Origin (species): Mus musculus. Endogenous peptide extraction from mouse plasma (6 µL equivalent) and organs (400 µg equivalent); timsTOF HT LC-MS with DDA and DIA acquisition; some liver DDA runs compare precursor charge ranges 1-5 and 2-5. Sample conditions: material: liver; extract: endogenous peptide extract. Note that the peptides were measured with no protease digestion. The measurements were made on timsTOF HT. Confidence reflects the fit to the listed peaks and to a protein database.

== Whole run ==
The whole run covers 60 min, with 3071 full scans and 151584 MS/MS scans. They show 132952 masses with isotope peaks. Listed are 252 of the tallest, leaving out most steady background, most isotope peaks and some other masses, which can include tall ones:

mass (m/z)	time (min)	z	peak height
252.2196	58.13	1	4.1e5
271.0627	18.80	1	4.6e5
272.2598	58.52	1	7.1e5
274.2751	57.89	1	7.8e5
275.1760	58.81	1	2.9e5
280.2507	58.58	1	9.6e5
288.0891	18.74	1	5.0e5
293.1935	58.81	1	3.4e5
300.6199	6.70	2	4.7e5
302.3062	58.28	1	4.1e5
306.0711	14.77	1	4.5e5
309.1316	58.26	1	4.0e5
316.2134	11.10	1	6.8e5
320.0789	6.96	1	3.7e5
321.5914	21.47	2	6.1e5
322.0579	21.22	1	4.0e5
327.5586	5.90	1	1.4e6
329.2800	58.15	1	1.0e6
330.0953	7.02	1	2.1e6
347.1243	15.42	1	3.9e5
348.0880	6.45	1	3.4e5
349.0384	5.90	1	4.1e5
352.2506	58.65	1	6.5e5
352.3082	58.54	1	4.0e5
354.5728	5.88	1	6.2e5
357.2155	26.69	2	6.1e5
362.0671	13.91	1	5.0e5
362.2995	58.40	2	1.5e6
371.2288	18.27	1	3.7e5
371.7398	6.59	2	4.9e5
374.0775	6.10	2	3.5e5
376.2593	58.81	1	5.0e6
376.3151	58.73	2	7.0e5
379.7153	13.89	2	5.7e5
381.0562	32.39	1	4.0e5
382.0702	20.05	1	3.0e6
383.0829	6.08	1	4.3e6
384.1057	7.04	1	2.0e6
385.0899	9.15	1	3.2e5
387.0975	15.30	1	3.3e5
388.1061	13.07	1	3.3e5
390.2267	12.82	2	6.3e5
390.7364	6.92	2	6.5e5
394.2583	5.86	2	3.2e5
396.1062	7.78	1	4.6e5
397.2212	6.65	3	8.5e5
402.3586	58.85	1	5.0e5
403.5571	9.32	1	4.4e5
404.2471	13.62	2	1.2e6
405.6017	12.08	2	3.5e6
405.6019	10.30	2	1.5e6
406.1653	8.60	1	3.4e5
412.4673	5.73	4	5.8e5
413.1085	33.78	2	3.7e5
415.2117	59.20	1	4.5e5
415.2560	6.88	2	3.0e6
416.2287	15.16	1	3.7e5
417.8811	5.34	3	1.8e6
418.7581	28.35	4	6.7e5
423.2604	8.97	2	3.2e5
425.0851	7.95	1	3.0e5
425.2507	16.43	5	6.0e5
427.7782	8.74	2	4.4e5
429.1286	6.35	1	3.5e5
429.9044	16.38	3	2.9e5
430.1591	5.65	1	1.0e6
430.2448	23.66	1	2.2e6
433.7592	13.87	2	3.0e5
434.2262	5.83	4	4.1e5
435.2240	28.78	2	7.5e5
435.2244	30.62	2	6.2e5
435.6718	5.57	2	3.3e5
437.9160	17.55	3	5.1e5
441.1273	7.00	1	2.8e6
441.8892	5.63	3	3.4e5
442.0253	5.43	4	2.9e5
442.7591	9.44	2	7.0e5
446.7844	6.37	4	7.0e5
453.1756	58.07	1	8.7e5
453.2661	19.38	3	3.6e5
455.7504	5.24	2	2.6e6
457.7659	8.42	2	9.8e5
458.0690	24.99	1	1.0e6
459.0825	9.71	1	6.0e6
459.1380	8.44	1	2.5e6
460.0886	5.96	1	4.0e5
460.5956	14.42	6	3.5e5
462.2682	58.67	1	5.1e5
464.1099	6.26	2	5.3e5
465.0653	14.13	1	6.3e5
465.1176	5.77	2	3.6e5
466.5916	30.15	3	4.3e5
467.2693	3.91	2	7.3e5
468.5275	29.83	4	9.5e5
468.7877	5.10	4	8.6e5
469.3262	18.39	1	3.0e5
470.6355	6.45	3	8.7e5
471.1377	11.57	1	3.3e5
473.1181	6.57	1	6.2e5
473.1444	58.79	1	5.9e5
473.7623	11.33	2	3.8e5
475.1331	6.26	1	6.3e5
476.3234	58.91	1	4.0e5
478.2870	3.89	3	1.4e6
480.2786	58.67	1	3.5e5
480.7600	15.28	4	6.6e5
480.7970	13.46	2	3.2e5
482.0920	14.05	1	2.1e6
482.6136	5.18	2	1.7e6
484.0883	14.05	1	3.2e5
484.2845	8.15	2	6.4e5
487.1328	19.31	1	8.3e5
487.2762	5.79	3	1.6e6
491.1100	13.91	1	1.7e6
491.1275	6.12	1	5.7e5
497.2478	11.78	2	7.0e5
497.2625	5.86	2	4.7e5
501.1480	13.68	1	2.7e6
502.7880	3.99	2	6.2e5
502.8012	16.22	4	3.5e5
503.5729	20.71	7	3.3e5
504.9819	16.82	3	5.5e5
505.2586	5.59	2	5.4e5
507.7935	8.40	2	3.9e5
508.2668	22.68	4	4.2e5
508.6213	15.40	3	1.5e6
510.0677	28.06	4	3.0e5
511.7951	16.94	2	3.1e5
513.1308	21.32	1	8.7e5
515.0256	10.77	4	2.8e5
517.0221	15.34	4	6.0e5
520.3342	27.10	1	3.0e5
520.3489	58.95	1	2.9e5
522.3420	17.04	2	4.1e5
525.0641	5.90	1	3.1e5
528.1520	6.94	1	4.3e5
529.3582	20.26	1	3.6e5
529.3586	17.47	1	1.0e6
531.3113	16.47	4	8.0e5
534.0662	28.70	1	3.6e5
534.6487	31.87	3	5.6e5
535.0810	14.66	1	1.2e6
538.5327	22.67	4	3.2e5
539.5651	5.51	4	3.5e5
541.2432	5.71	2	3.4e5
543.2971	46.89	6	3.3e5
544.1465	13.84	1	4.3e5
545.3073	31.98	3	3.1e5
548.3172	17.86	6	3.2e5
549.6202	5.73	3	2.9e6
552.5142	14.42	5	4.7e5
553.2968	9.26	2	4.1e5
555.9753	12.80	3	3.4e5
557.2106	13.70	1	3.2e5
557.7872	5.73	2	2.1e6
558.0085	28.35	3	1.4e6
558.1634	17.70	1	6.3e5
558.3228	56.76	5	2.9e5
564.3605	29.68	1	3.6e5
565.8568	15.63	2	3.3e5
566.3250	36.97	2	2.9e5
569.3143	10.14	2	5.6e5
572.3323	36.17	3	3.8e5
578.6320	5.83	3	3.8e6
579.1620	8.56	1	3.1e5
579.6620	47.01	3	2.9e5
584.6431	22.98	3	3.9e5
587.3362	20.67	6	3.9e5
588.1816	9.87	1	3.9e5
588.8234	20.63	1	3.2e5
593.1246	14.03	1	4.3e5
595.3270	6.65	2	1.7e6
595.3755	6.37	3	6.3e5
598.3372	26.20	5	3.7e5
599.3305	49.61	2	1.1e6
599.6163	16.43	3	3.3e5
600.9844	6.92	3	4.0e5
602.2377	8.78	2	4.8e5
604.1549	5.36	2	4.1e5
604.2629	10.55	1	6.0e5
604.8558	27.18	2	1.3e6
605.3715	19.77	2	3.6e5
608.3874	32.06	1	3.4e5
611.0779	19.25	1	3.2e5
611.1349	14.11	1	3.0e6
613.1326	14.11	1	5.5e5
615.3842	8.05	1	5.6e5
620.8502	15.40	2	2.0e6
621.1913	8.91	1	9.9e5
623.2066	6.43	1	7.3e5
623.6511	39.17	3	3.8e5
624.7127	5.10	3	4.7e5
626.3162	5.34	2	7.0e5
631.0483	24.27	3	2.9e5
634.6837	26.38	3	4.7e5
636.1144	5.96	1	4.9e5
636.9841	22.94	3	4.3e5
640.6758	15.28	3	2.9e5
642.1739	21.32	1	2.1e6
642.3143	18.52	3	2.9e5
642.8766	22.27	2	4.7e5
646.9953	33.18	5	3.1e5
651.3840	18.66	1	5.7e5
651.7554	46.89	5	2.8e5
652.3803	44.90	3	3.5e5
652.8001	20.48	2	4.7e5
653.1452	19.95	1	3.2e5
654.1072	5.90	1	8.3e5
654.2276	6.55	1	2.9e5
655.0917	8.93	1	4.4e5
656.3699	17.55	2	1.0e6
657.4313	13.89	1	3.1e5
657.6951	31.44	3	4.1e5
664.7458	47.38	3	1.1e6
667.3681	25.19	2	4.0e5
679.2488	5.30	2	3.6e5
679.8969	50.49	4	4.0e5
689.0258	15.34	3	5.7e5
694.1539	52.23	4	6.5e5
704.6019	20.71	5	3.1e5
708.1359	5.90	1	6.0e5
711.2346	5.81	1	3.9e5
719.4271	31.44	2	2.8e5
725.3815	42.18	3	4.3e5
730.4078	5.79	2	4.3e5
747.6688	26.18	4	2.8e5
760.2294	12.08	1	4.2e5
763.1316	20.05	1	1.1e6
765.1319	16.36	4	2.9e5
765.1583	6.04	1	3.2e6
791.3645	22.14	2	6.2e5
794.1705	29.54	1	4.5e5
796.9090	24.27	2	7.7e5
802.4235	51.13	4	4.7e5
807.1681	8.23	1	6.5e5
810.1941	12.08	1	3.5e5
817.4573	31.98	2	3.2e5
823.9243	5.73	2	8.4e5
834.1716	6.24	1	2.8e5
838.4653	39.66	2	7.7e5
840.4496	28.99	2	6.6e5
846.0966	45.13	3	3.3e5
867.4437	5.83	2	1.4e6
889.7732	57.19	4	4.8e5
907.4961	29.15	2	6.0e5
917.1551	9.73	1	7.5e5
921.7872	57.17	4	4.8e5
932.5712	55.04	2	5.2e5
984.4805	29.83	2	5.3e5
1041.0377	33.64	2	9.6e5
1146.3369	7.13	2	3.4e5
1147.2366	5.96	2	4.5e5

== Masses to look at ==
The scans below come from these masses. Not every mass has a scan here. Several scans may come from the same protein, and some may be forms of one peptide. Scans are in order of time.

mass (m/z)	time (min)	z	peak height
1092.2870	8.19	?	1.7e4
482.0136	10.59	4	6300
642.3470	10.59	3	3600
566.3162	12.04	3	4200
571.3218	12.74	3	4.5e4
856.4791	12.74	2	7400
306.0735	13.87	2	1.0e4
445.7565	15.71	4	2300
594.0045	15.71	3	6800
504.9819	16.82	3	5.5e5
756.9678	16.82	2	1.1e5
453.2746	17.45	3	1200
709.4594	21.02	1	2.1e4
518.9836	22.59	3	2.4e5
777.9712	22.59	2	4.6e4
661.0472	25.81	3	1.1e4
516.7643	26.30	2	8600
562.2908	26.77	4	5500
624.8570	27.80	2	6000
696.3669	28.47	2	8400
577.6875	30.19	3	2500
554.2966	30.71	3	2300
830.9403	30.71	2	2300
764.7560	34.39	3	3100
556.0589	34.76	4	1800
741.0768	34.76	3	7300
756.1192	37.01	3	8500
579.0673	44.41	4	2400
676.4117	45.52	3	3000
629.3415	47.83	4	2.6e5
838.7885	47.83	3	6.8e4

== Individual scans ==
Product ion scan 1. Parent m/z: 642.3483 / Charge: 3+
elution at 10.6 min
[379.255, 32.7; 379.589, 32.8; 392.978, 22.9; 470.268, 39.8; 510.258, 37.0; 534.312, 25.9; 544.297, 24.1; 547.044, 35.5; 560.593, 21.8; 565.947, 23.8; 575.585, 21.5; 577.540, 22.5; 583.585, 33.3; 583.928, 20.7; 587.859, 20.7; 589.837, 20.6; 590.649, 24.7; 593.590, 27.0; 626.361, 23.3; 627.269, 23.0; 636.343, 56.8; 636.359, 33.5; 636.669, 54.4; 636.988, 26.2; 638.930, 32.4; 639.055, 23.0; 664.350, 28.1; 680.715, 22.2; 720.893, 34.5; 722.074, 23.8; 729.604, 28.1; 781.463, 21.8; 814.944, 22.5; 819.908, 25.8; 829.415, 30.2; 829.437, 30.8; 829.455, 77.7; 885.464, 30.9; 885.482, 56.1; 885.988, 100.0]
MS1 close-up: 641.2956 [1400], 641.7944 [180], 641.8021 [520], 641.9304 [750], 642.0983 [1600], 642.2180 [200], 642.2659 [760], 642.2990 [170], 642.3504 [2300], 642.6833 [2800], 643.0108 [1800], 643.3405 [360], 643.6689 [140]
Proposed peptides:
  [+42.0106]-SSVKRNPKKEMISELH (strong)
Assignments:
b8++: 470.268
b9++: 534.312
b10-H2O++: 589.837
p-H2O+++: 636.343
p-NH3+++: 636.669
b11++: 664.350
b12++: 720.893
b15++: 885.482
b15++ iso1: 885.988

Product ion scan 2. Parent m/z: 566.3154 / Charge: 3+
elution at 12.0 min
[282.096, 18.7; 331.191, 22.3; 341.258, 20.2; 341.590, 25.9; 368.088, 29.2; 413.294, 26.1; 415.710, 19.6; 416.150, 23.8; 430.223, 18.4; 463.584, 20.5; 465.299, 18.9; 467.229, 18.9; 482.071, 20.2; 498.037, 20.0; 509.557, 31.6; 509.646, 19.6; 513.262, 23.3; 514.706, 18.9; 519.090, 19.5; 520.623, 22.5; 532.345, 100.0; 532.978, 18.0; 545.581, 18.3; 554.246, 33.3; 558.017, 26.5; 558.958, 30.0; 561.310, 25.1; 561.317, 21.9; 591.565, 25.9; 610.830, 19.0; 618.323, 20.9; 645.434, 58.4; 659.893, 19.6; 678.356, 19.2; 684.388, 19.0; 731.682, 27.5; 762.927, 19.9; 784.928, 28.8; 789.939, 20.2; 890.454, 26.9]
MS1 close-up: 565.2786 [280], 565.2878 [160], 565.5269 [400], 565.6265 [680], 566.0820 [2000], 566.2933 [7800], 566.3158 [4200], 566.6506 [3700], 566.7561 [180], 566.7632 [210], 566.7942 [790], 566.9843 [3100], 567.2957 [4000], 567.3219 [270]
Proposed peptides:
  KMKETAEAYLGKKVT (strong)
Assignments:
y5: 532.345
b5: 618.323
y6: 645.434
y14++: 784.928

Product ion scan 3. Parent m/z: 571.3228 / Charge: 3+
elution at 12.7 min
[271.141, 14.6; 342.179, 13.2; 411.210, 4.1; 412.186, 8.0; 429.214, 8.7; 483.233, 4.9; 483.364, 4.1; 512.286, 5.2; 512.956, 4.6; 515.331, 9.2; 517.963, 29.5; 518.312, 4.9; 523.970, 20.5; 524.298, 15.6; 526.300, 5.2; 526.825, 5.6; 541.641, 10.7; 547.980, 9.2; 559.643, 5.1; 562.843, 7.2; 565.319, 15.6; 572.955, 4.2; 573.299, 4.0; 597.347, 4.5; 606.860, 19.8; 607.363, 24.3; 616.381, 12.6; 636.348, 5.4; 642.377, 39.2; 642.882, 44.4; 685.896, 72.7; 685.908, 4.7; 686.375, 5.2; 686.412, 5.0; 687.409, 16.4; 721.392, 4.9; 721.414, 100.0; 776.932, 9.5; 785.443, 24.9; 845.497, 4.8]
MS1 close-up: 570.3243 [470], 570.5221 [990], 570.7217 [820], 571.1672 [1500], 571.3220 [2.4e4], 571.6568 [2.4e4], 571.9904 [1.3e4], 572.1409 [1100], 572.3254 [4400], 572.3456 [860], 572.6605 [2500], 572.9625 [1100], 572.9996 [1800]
Proposed peptides:
  AAQASAAPKAGTATGRIVA (very strong)
Assignments:
b3: 271.141
b4: 342.179
b5-NH3: 412.186
b5: 429.214
y5: 515.331
internal PKAGTA: 526.300
p-H2O+++: 565.319
y13++: 606.860
y13++ iso1: 607.363
y6: 616.381
y14++: 642.377
y14++ iso1: 642.882
y15++: 685.896
y16++: 721.414
y17-NH3++: 776.932
y17++: 785.443

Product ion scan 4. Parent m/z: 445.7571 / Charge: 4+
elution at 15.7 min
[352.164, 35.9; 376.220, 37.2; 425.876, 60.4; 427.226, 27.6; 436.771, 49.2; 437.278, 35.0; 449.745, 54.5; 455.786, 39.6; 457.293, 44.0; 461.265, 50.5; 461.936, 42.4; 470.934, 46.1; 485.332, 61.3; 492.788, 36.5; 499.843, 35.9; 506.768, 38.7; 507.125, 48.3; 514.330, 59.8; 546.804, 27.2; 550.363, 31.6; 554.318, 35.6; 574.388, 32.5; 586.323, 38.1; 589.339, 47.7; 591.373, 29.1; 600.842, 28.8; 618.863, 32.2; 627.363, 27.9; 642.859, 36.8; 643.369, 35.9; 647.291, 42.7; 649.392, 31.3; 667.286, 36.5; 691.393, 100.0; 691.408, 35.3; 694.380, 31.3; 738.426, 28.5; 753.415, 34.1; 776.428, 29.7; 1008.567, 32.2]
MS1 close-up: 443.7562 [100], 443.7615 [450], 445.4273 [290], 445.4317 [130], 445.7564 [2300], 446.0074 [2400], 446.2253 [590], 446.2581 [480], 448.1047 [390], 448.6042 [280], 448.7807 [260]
Proposed peptides:
  VIGEPIDERGPIKTKQ (strong)
Assignments:
y3: 376.220
y12+++: 461.265
y10++: 586.323
y11++: 642.859
y12++: 691.393
b13-NH3++: 694.380
b14++: 753.415

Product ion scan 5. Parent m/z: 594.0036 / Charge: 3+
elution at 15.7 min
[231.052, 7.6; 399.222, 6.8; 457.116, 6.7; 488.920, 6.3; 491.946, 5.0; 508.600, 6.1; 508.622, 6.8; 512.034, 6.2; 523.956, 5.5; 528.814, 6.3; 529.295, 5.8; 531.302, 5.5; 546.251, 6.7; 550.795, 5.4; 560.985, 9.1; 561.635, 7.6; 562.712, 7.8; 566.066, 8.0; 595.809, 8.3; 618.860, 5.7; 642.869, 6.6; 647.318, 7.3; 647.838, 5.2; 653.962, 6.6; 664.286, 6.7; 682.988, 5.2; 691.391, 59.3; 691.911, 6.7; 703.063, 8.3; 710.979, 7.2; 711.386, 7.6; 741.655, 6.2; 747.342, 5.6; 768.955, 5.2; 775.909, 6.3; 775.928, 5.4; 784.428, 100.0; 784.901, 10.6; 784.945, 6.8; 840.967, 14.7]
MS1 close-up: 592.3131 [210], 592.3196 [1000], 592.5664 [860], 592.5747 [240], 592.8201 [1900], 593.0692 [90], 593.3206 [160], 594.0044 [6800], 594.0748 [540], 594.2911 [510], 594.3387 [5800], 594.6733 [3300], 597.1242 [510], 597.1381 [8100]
Proposed peptides:
  VIGEPIDERGPIKTKQ (strong)
Assignments:
b4: 399.222
y9++: 528.814
y15+++: 560.985
y11++: 642.869
y12++: 691.391
y14-NH3++: 775.909
y14++: 784.428
y15++: 840.967

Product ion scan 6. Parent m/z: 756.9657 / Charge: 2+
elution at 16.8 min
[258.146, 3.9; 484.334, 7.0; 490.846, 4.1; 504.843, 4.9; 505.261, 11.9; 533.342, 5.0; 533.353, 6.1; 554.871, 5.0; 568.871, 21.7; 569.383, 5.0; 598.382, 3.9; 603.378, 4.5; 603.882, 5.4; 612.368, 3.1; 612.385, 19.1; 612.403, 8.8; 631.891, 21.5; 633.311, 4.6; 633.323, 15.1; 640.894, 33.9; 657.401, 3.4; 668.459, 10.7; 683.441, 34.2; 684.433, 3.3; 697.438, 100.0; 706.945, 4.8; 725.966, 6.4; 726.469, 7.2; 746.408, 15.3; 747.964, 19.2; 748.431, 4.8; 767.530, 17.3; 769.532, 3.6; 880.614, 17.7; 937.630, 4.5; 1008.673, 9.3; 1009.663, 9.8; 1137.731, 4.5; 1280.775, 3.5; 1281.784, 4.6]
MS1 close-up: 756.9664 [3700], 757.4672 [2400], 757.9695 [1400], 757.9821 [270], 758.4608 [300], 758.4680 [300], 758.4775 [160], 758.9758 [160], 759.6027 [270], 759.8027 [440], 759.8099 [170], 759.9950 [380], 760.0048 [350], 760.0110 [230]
Proposed peptides:
  AKKRIAVIGAGASGLT (very strong)
Assignments:
internal SGL: 258.146
b4: 484.334
b10++: 504.843
y6: 505.261
b11++: 533.353
b12++: 568.871
b13-H2O++: 603.378
b13-H2O++ iso1: 603.882
b13++: 612.385
b14-H2O++: 631.891
y8: 633.323
b14++: 640.894
y14++: 657.401
b6: 668.459
b15++: 697.438
y9: 746.408
p-H2O++: 747.964
b7: 767.530
b8: 880.614
b9: 937.630
b10: 1008.673
b14: 1280.775
b14 iso1: 1281.784

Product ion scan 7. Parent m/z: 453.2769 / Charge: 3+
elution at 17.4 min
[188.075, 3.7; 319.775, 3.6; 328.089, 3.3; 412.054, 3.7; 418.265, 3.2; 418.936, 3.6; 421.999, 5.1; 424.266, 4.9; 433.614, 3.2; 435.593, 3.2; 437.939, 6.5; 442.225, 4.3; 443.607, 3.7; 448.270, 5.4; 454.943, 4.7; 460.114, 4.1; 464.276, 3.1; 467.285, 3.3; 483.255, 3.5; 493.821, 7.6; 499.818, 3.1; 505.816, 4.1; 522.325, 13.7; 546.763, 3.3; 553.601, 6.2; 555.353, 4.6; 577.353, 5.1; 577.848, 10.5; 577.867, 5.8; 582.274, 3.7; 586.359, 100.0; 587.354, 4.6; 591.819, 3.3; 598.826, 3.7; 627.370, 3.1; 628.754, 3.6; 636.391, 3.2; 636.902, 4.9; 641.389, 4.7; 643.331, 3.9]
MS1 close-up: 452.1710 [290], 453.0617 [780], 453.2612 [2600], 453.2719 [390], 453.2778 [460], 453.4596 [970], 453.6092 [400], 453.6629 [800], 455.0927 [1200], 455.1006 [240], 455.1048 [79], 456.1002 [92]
Proposed peptides:
  SVQKRAIRTLW (moderate)
Assignments:
y10+++: 424.266
y8++: 522.325
b10++: 577.353
y9-NH3++: 577.848
y9++: 586.359
y10-NH3++: 627.370

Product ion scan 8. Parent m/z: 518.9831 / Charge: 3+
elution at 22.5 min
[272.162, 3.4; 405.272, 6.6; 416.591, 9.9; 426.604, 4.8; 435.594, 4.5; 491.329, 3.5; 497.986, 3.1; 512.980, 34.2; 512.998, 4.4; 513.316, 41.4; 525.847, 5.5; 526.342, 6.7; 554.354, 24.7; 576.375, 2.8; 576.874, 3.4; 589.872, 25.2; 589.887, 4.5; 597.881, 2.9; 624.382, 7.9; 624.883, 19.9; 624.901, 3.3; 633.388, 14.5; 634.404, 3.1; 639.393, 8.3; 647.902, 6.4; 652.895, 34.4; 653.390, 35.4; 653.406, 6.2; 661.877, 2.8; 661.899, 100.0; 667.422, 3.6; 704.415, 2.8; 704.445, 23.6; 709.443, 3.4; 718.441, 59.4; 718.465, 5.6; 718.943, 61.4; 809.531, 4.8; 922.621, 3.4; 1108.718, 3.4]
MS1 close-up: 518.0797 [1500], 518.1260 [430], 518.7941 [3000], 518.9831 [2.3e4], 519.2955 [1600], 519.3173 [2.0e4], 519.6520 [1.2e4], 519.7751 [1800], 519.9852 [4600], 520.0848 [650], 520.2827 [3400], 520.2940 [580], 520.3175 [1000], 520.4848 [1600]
Compared with scan 6, this peptide measures about 42.01 Da heavier. Shifted by that mass, divided by the ion's charge: scan 6's b4 to 526.342, b7 to 809.531, b8 to 922.621, b10++ to 525.847, b11++ to 554.354.
Proposed peptides:
  [+42.0106]-AKKRIAVIGAGASGLT (very strong)
Assignments:
y3-H2O: 272.162
b7++: 405.272
p-H2O+++: 512.980
p-H2O+++ iso1: 513.316
b10++: 525.847
b4: 526.342
b11++: 554.354
b12++: 589.872
b13-H2O++: 624.382
b13++: 633.388
b14-H2O++: 652.895
b14-NH3++: 653.390
b14++: 661.899
b15-H2O++: 709.443
b15++: 718.441
b15++ iso1: 718.943
b7: 809.531
b8: 922.621

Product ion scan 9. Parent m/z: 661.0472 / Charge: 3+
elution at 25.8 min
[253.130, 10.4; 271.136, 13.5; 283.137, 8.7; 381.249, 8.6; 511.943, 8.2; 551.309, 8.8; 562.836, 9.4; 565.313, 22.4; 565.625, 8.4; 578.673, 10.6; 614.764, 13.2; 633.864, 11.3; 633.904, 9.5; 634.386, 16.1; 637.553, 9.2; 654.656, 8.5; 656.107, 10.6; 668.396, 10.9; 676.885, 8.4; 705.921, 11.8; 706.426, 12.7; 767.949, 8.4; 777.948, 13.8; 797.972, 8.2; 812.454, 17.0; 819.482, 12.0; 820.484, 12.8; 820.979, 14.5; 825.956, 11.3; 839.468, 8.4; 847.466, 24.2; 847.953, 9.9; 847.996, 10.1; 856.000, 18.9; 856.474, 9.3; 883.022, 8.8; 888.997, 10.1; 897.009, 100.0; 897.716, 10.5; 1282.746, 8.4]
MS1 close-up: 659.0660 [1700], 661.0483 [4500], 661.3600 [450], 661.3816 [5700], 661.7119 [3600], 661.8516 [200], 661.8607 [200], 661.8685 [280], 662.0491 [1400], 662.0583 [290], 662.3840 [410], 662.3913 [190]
Relative to scan 3, this peptide measures about 269.17 Da heavier. Shared peaks include scan 3's b3. Moved by the same mass, divided by the ion's charge: that scan's y15++ to 820.484 (y18++ here), y16++ to 856.000 (y19++ here).
Proposed peptides:
  AAQASAAPKAGTATGRIVAVIG (weak)
Assignments:
b3-H2O: 253.130
b3: 271.136
y15++: 705.921
y15++ iso1: 706.426
y17-H2O++: 767.949
y18++: 820.484
y18++ iso1: 820.979
b19++: 847.466
y19++: 856.000
b20++: 897.009

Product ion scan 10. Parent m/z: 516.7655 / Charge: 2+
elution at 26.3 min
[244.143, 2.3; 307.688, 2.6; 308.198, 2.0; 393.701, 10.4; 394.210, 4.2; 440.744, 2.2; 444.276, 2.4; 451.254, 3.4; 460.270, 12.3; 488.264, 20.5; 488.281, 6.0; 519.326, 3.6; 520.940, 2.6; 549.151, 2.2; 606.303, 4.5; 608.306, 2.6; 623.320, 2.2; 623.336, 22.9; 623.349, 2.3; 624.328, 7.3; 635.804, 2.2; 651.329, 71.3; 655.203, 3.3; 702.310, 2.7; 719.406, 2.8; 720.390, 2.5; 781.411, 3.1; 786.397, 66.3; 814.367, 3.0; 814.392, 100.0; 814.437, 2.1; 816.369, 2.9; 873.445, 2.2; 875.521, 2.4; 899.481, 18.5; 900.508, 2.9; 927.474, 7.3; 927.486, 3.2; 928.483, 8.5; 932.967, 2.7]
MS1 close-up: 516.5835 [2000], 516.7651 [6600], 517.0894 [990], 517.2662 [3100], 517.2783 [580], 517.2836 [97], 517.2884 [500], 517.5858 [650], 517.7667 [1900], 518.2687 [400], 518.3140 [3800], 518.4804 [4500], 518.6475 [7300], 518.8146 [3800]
Proposed peptides:
  SRIMYYLS (very strong)
Assignments:
b2: 244.143
a4: 460.270
b4: 488.264
a5: 623.336
b5: 651.329
a6: 786.397
b6: 814.392
a7: 899.481
b7: 927.474
b7 iso1: 928.483

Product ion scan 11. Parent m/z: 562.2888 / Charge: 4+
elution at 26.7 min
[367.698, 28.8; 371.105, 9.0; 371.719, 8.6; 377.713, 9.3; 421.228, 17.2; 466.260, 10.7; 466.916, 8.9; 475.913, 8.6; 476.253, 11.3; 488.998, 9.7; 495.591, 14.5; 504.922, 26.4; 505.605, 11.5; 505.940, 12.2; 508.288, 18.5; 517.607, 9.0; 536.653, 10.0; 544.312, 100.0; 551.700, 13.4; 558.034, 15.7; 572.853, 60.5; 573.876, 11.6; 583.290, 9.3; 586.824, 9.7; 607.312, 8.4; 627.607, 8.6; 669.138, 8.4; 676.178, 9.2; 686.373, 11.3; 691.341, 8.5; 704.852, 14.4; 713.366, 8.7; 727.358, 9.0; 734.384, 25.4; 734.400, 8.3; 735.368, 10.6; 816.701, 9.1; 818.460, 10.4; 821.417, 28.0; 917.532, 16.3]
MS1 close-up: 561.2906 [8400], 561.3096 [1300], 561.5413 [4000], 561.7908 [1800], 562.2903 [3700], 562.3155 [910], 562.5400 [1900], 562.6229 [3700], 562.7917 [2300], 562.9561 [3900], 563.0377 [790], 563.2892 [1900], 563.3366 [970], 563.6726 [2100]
Proposed peptides:
  [+42.0106]-SRRYDSRTTIFSPEGRLY (weak)
Assignments:
y6++: 367.698
b11+++: 475.913
b12+++: 504.922
y4: 508.288
p-NH3++++: 558.034
b9++: 583.290
b11-NH3++: 704.852
b11++: 713.366
y6: 734.384
y7: 821.417

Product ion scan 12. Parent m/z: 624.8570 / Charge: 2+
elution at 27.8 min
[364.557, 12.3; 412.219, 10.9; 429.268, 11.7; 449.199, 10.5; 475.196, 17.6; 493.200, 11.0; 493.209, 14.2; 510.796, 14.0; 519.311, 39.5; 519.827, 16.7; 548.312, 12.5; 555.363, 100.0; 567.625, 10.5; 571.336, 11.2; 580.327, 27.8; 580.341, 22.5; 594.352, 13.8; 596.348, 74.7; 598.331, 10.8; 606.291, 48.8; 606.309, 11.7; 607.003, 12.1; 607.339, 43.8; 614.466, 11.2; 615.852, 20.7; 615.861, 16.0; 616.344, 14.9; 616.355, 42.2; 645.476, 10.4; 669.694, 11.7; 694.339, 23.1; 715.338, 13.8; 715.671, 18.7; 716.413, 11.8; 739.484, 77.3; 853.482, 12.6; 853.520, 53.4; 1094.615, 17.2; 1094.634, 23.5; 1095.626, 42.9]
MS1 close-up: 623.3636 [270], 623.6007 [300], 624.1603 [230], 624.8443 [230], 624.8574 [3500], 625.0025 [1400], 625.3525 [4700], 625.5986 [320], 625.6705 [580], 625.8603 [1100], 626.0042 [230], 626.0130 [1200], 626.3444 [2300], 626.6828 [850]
Proposed peptides:
  GPGPSNLAPRVLA (very strong)
Assignments:
internal PSNL: 412.219
b6-NH3: 493.200
y10-NH3++: 510.796
y10++: 519.311
y5: 555.363
b12-H2O++: 571.336
b12++: 580.327
y12++: 596.348
b7-NH3: 606.291
p-H2O++: 615.852
p-NH3++: 616.344
y7: 739.484
y8: 853.520
y11: 1094.634

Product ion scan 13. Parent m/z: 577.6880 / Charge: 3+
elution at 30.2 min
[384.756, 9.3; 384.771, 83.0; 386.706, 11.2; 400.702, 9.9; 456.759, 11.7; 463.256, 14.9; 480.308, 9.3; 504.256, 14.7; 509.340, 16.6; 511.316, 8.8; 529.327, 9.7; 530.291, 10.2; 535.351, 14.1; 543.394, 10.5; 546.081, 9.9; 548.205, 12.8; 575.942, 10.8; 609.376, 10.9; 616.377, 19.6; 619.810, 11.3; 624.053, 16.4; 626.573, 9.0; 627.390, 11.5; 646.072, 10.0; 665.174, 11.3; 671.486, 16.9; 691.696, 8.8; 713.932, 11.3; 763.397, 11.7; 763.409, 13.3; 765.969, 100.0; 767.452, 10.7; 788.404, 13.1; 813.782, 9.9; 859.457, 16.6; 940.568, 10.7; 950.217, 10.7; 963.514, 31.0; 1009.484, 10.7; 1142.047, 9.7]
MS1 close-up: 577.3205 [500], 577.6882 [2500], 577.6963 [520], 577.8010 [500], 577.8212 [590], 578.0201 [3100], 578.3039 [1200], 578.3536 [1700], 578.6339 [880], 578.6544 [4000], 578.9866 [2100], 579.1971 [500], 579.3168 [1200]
Proposed peptides:
  SLSVLYKGDPKAVLLK (strong)
Assignments:
y7++: 384.771
internal SVLY: 463.256
y5: 543.394
y11++: 616.377
y6: 671.486
y13-NH3++: 713.932
y14++: 765.969
y9: 940.568
b9: 963.514

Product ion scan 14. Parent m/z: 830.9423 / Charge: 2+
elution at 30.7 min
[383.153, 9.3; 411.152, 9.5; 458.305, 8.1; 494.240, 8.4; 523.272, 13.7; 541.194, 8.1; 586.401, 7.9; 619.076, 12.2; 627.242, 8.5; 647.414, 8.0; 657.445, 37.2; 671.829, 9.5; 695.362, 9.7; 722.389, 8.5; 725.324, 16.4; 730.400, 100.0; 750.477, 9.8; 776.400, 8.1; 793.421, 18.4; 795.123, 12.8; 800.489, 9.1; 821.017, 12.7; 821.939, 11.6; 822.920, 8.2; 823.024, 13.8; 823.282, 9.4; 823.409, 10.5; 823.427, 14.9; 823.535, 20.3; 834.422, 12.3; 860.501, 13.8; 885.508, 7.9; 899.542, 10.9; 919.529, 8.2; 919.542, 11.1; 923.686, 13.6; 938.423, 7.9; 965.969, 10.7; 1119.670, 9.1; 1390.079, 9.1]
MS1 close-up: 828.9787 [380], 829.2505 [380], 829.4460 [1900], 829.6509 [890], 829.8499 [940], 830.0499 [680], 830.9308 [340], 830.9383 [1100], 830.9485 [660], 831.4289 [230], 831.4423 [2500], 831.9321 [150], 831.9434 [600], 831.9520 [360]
Proposed peptides:
  SNPENTVFDAKRLIG (very strong)
Assignments:
b4-NH3: 411.152
y4: 458.305
y5: 586.401
y6: 657.445
b12-NH3++: 671.829
b7-NH3: 725.324
y13++: 730.400
b14++: 793.421
p-H2O++: 821.939
y8: 919.542
y10: 1119.670

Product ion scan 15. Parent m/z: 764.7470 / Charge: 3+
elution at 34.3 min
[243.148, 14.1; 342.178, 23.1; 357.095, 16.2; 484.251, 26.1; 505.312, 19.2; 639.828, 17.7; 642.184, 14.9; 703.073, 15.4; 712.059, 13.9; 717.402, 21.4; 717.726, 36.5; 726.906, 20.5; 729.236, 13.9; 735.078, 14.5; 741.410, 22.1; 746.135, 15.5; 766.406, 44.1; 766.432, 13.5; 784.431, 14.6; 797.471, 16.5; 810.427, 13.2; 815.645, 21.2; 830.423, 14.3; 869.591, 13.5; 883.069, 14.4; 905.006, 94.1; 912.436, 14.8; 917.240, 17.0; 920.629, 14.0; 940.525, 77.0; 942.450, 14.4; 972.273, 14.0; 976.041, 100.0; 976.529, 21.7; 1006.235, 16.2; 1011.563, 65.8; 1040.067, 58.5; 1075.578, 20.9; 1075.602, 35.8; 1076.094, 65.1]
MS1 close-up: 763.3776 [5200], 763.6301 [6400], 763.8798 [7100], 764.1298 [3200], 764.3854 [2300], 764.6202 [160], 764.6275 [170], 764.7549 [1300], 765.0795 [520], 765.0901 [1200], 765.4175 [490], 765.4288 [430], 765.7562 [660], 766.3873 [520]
Proposed peptides:
  AAAGAAATDLEVVRGKRSALFFA (strong)
Assignments:
b5: 342.178
b7: 484.251
b16++: 741.410
y16++: 905.006
y17++: 940.525
b11: 942.450
y18++: 976.041
y19++: 1011.563
y20++: 1040.067
y21++: 1075.578

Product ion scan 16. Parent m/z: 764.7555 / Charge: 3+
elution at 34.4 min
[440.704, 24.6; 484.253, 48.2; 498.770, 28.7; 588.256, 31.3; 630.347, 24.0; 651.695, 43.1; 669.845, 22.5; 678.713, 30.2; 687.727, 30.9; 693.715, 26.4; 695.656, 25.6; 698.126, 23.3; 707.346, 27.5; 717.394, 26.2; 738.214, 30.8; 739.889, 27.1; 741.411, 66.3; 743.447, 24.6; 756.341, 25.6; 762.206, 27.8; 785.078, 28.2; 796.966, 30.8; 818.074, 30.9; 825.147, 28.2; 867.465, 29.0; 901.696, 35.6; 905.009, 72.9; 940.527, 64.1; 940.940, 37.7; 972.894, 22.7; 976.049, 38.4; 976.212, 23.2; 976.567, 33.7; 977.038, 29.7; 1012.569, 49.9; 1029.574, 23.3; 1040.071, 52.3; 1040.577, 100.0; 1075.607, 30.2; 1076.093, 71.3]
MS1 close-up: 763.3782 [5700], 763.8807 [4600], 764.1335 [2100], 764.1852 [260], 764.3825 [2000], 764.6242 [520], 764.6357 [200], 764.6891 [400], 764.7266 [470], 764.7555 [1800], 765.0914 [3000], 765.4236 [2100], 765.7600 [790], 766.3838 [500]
The same precursor as scan 15 and at about the same time. The peaks in common include that scan's b7, b16++, y16++, y17++, y18++ and y20++.
Proposed peptides:
  AAAGAAATDLEVVRGKRSALFFA (strong)
Assignments:
b7: 484.253
y20+++: 693.715
y21+++: 717.394
b16++: 741.411
y14++: 796.966
y16++: 905.009
y17++: 940.527
y18++: 976.049
y20++: 1040.071
y20++ iso1: 1040.577
y21++: 1075.607

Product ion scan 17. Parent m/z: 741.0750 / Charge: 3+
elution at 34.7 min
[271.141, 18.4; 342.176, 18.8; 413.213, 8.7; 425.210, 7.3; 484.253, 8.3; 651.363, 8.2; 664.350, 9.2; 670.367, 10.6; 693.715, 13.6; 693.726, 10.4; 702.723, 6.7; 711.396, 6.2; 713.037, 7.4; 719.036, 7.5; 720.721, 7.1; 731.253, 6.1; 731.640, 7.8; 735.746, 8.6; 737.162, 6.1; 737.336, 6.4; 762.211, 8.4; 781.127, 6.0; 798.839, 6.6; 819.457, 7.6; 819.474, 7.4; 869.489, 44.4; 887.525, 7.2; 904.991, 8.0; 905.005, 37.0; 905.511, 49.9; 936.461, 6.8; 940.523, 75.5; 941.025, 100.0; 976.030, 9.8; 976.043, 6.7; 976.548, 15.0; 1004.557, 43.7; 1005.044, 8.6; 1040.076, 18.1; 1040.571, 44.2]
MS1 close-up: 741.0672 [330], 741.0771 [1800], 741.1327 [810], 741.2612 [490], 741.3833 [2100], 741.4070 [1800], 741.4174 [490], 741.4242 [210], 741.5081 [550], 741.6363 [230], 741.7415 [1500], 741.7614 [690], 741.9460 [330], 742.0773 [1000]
Against scan 15, the neutral mass is about 71.02 Da lighter. Shared peaks include that scan's b5 and b7. Moved by the same mass, divided by the ion's charge: scan 15's y16++ to 869.489 (y15++ here), y17++ to 905.005 (y16++ here), y18++ to 940.523 (y17++ here), y19++ to 976.043 (y18++ here), y20++ to 1004.557 (y19++ here).
Proposed peptides:
  AAAGAAATDLEVVRGKRSALFF (strong)
Assignments:
b4: 271.141
b5: 342.176
b6: 413.213
b7: 484.253
y20+++: 693.715
b17++: 819.457
y15++: 869.489
y16++: 905.005
y16++ iso1: 905.511
y17++: 940.523
y17++ iso1: 941.025
y18++: 976.043
y18++ iso1: 976.548
y19++: 1004.557
y20++: 1040.076
y20++ iso1: 1040.571

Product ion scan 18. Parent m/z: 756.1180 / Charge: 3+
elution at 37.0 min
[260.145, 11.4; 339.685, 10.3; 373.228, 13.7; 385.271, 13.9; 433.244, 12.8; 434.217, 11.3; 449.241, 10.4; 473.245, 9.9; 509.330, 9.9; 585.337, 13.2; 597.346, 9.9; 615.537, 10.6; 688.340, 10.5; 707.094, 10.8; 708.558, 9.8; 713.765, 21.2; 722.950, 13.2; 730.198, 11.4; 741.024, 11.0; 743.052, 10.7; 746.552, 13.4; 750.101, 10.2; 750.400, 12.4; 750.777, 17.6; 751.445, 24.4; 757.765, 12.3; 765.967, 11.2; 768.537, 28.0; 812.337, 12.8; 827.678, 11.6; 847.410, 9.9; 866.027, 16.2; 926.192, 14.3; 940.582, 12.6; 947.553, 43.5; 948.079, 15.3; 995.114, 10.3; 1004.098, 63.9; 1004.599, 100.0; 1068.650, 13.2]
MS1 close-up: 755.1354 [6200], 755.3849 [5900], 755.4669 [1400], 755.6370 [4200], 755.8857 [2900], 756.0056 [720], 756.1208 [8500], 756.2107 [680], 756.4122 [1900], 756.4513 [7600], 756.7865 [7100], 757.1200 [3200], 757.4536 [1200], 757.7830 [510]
Proposed peptides:
  MKLYSLSVLYKGDPKAVLLK (strong)
Assignments:
b2: 260.145
b3: 373.228
p-H2O+++: 750.101
y14++: 765.967
y7: 768.537
y16++: 866.027
y9: 940.582
y17++: 947.553
y18++: 1004.098
y18++ iso1: 1004.599

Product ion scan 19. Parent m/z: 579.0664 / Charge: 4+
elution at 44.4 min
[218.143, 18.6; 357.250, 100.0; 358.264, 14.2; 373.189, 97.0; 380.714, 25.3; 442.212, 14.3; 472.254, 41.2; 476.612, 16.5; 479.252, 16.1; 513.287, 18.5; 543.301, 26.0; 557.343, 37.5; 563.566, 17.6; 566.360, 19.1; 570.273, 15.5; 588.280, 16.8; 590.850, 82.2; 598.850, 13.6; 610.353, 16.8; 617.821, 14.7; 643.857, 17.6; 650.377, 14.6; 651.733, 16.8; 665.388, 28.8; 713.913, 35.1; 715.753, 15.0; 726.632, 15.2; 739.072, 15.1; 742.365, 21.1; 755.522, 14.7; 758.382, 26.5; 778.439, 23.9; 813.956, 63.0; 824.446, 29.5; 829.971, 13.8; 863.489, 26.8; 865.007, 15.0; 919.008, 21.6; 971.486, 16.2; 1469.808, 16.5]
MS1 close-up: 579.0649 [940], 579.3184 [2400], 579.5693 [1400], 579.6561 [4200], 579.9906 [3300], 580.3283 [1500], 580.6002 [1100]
Proposed peptides:
  SQPFQVAEVFTGHMGKLVPLK (strong)
Assignments:
y3: 357.250
internal QPF: 373.189
b4-H2O: 442.212
internal PFQV: 472.254
b5-H2O: 570.273
b5: 588.280
y11++: 590.850
y13++: 713.913
b7: 758.382
y14++: 778.439
y15++: 813.956
y16++: 863.489
y17-NH3++: 919.008

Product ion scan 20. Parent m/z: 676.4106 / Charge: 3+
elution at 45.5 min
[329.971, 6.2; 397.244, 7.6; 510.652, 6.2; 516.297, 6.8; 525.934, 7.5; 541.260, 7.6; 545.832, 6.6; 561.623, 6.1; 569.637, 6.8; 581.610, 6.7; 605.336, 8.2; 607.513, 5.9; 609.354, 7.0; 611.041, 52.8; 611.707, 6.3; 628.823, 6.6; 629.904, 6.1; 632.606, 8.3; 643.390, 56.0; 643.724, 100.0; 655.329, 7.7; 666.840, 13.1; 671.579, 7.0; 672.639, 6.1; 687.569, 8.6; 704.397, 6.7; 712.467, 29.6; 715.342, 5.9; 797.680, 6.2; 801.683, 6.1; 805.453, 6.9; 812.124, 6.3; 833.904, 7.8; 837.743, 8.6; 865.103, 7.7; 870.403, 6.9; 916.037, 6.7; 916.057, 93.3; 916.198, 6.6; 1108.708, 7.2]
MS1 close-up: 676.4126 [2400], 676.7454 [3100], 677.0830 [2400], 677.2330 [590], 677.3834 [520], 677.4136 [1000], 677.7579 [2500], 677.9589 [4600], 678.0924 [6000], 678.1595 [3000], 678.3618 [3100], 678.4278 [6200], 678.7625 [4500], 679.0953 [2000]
Proposed peptides:
  VPPPEALSKPLSVPTRLLL (weak)
Assignments:
internal PLSV: 397.244
y17+++: 611.041
y18+++: 643.390
y18+++ iso1: 643.724
b7: 704.397
y6: 712.467
y17++: 916.057
y10: 1108.708

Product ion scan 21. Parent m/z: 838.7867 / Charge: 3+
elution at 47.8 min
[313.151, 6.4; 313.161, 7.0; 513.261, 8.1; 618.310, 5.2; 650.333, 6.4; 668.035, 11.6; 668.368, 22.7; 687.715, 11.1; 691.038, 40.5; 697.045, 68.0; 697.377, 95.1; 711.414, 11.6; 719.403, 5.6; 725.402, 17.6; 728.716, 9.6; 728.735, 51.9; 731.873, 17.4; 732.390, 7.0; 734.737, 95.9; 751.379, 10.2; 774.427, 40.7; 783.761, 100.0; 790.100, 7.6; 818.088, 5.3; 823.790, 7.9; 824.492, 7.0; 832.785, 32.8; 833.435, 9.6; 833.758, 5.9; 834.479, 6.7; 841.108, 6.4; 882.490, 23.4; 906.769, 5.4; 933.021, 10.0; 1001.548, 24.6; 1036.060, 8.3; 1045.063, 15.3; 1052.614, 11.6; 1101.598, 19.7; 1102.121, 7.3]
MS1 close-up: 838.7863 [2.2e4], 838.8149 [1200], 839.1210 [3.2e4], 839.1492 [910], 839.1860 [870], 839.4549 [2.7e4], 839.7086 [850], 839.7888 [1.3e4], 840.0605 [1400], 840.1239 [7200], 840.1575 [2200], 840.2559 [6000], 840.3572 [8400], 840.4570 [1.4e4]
Proposed peptides:
  SGPRTLVLLDNLNVRDTHSLFF (strong)
Assignments:
y2: 313.151
y4: 513.261
y10++: 618.310
y5: 650.333
b7: 711.414
y12++: 731.873
y6: 751.379
b8: 824.492
p-H2O+++: 832.785
b16++: 882.490
b17++: 933.021
b18++: 1001.548
b19-H2O++: 1036.060
b19++: 1045.063
b10: 1052.614
b20++: 1101.598

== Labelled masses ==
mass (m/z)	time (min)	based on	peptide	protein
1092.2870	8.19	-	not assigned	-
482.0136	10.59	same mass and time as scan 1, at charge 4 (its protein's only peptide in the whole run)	[+42.0106]-SSVKRNPKKEMISELH	Nudt12 (rests on one peptide)
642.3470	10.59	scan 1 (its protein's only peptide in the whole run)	[+42.0106]-SSVKRNPKKEMISELH	Nudt12 (rests on one peptide)
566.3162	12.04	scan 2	KMKETAEAYLGKKVT	Hspa5
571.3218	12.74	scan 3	AAQASAAPKAGTATGRIVA	Atp5f1b
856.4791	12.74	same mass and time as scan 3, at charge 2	AAQASAAPKAGTATGRIVA	Atp5f1b
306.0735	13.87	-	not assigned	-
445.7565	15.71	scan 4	VIGEPIDERGPIKTKQ	Atp5f1b
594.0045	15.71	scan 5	VIGEPIDERGPIKTKQ	Atp5f1b
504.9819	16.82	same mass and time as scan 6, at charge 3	AKKRIAVIGAGASGLT	Fmo5
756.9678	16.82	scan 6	AKKRIAVIGAGASGLT	Fmo5
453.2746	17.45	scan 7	SVQKRAIRTLW (uncertain)	-
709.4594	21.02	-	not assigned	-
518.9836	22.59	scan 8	[+42.0106]-AKKRIAVIGAGASGLT	Fmo5
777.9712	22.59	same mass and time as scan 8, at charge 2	[+42.0106]-AKKRIAVIGAGASGLT	Fmo5
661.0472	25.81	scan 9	AAQASAAPKAGTATGRIVAVIG (uncertain)	Atp5f1b, if the peptide is right
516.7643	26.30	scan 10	SRIMYYLS	Fmo5
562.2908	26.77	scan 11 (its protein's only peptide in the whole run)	[+42.0106]-SRRYDSRTTIFSPEGRLY (uncertain)	Psma4, if the peptide is right (rests on one peptide)
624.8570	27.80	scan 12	GPGPSNLAPRVLA	Agxt
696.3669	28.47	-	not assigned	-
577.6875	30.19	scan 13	SLSVLYKGDPKAVLLK	Ykt6
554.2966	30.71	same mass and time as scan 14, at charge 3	SNPENTVFDAKRLIG	Hspa5
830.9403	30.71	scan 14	SNPENTVFDAKRLIG	Hspa5
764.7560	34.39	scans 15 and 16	AAAGAAATDLEVVRGKRSALFFA	Pigs
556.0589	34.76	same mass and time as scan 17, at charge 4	AAAGAAATDLEVVRGKRSALFF	Pigs
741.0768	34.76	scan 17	AAAGAAATDLEVVRGKRSALFF	Pigs
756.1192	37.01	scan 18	MKLYSLSVLYKGDPKAVLLK	Ykt6
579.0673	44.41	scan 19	SQPFQVAEVFTGHMGKLVPLK	Atp5f1b
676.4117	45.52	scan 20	VPPPEALSKPLSVPTRLLL (uncertain)	Agxt, if the peptide is right
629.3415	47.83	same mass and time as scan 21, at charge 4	SGPRTLVLLDNLNVRDTHSLFF	Ddost
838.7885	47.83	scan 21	SGPRTLVLLDNLNVRDTHSLFF	Ddost

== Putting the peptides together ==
- Scans 2 and 14: 2 peptides of Endoplasmic reticulum chaperone BiP (Hspa5, P20029). These scans cover residues 87-101 and 153-167 of its 655 residues.
- Scans 3, 4, 5 and 19: 3 peptides of ATP synthase F(1) complex catalytic subunit beta, mitochondrial (Atp5f1b, P56480). These scans cover residues 47-65, 147-162 and 465-485 of its 529 residues. Scan 9 may belong here too.
- Scans 6, 8 and 10: 2 peptides of Flavin-containing monooxygenase 5 (Fmo5, P97872). These scans cover residues 2-17 and 238-245 of its 533 residues.
- Scans 13 and 18: 2 peptides of Synaptobrevin homolog YKT6 (Ykt6, Q9CQW1). These scans cover residues 1-20 of its 198 residues.
- Scans 15, 16 and 17: 2 peptides of GPI-anchor transamidase component PIGS (Pigs, Q6PD26). These scans cover residues 2-24 of its 555 residues.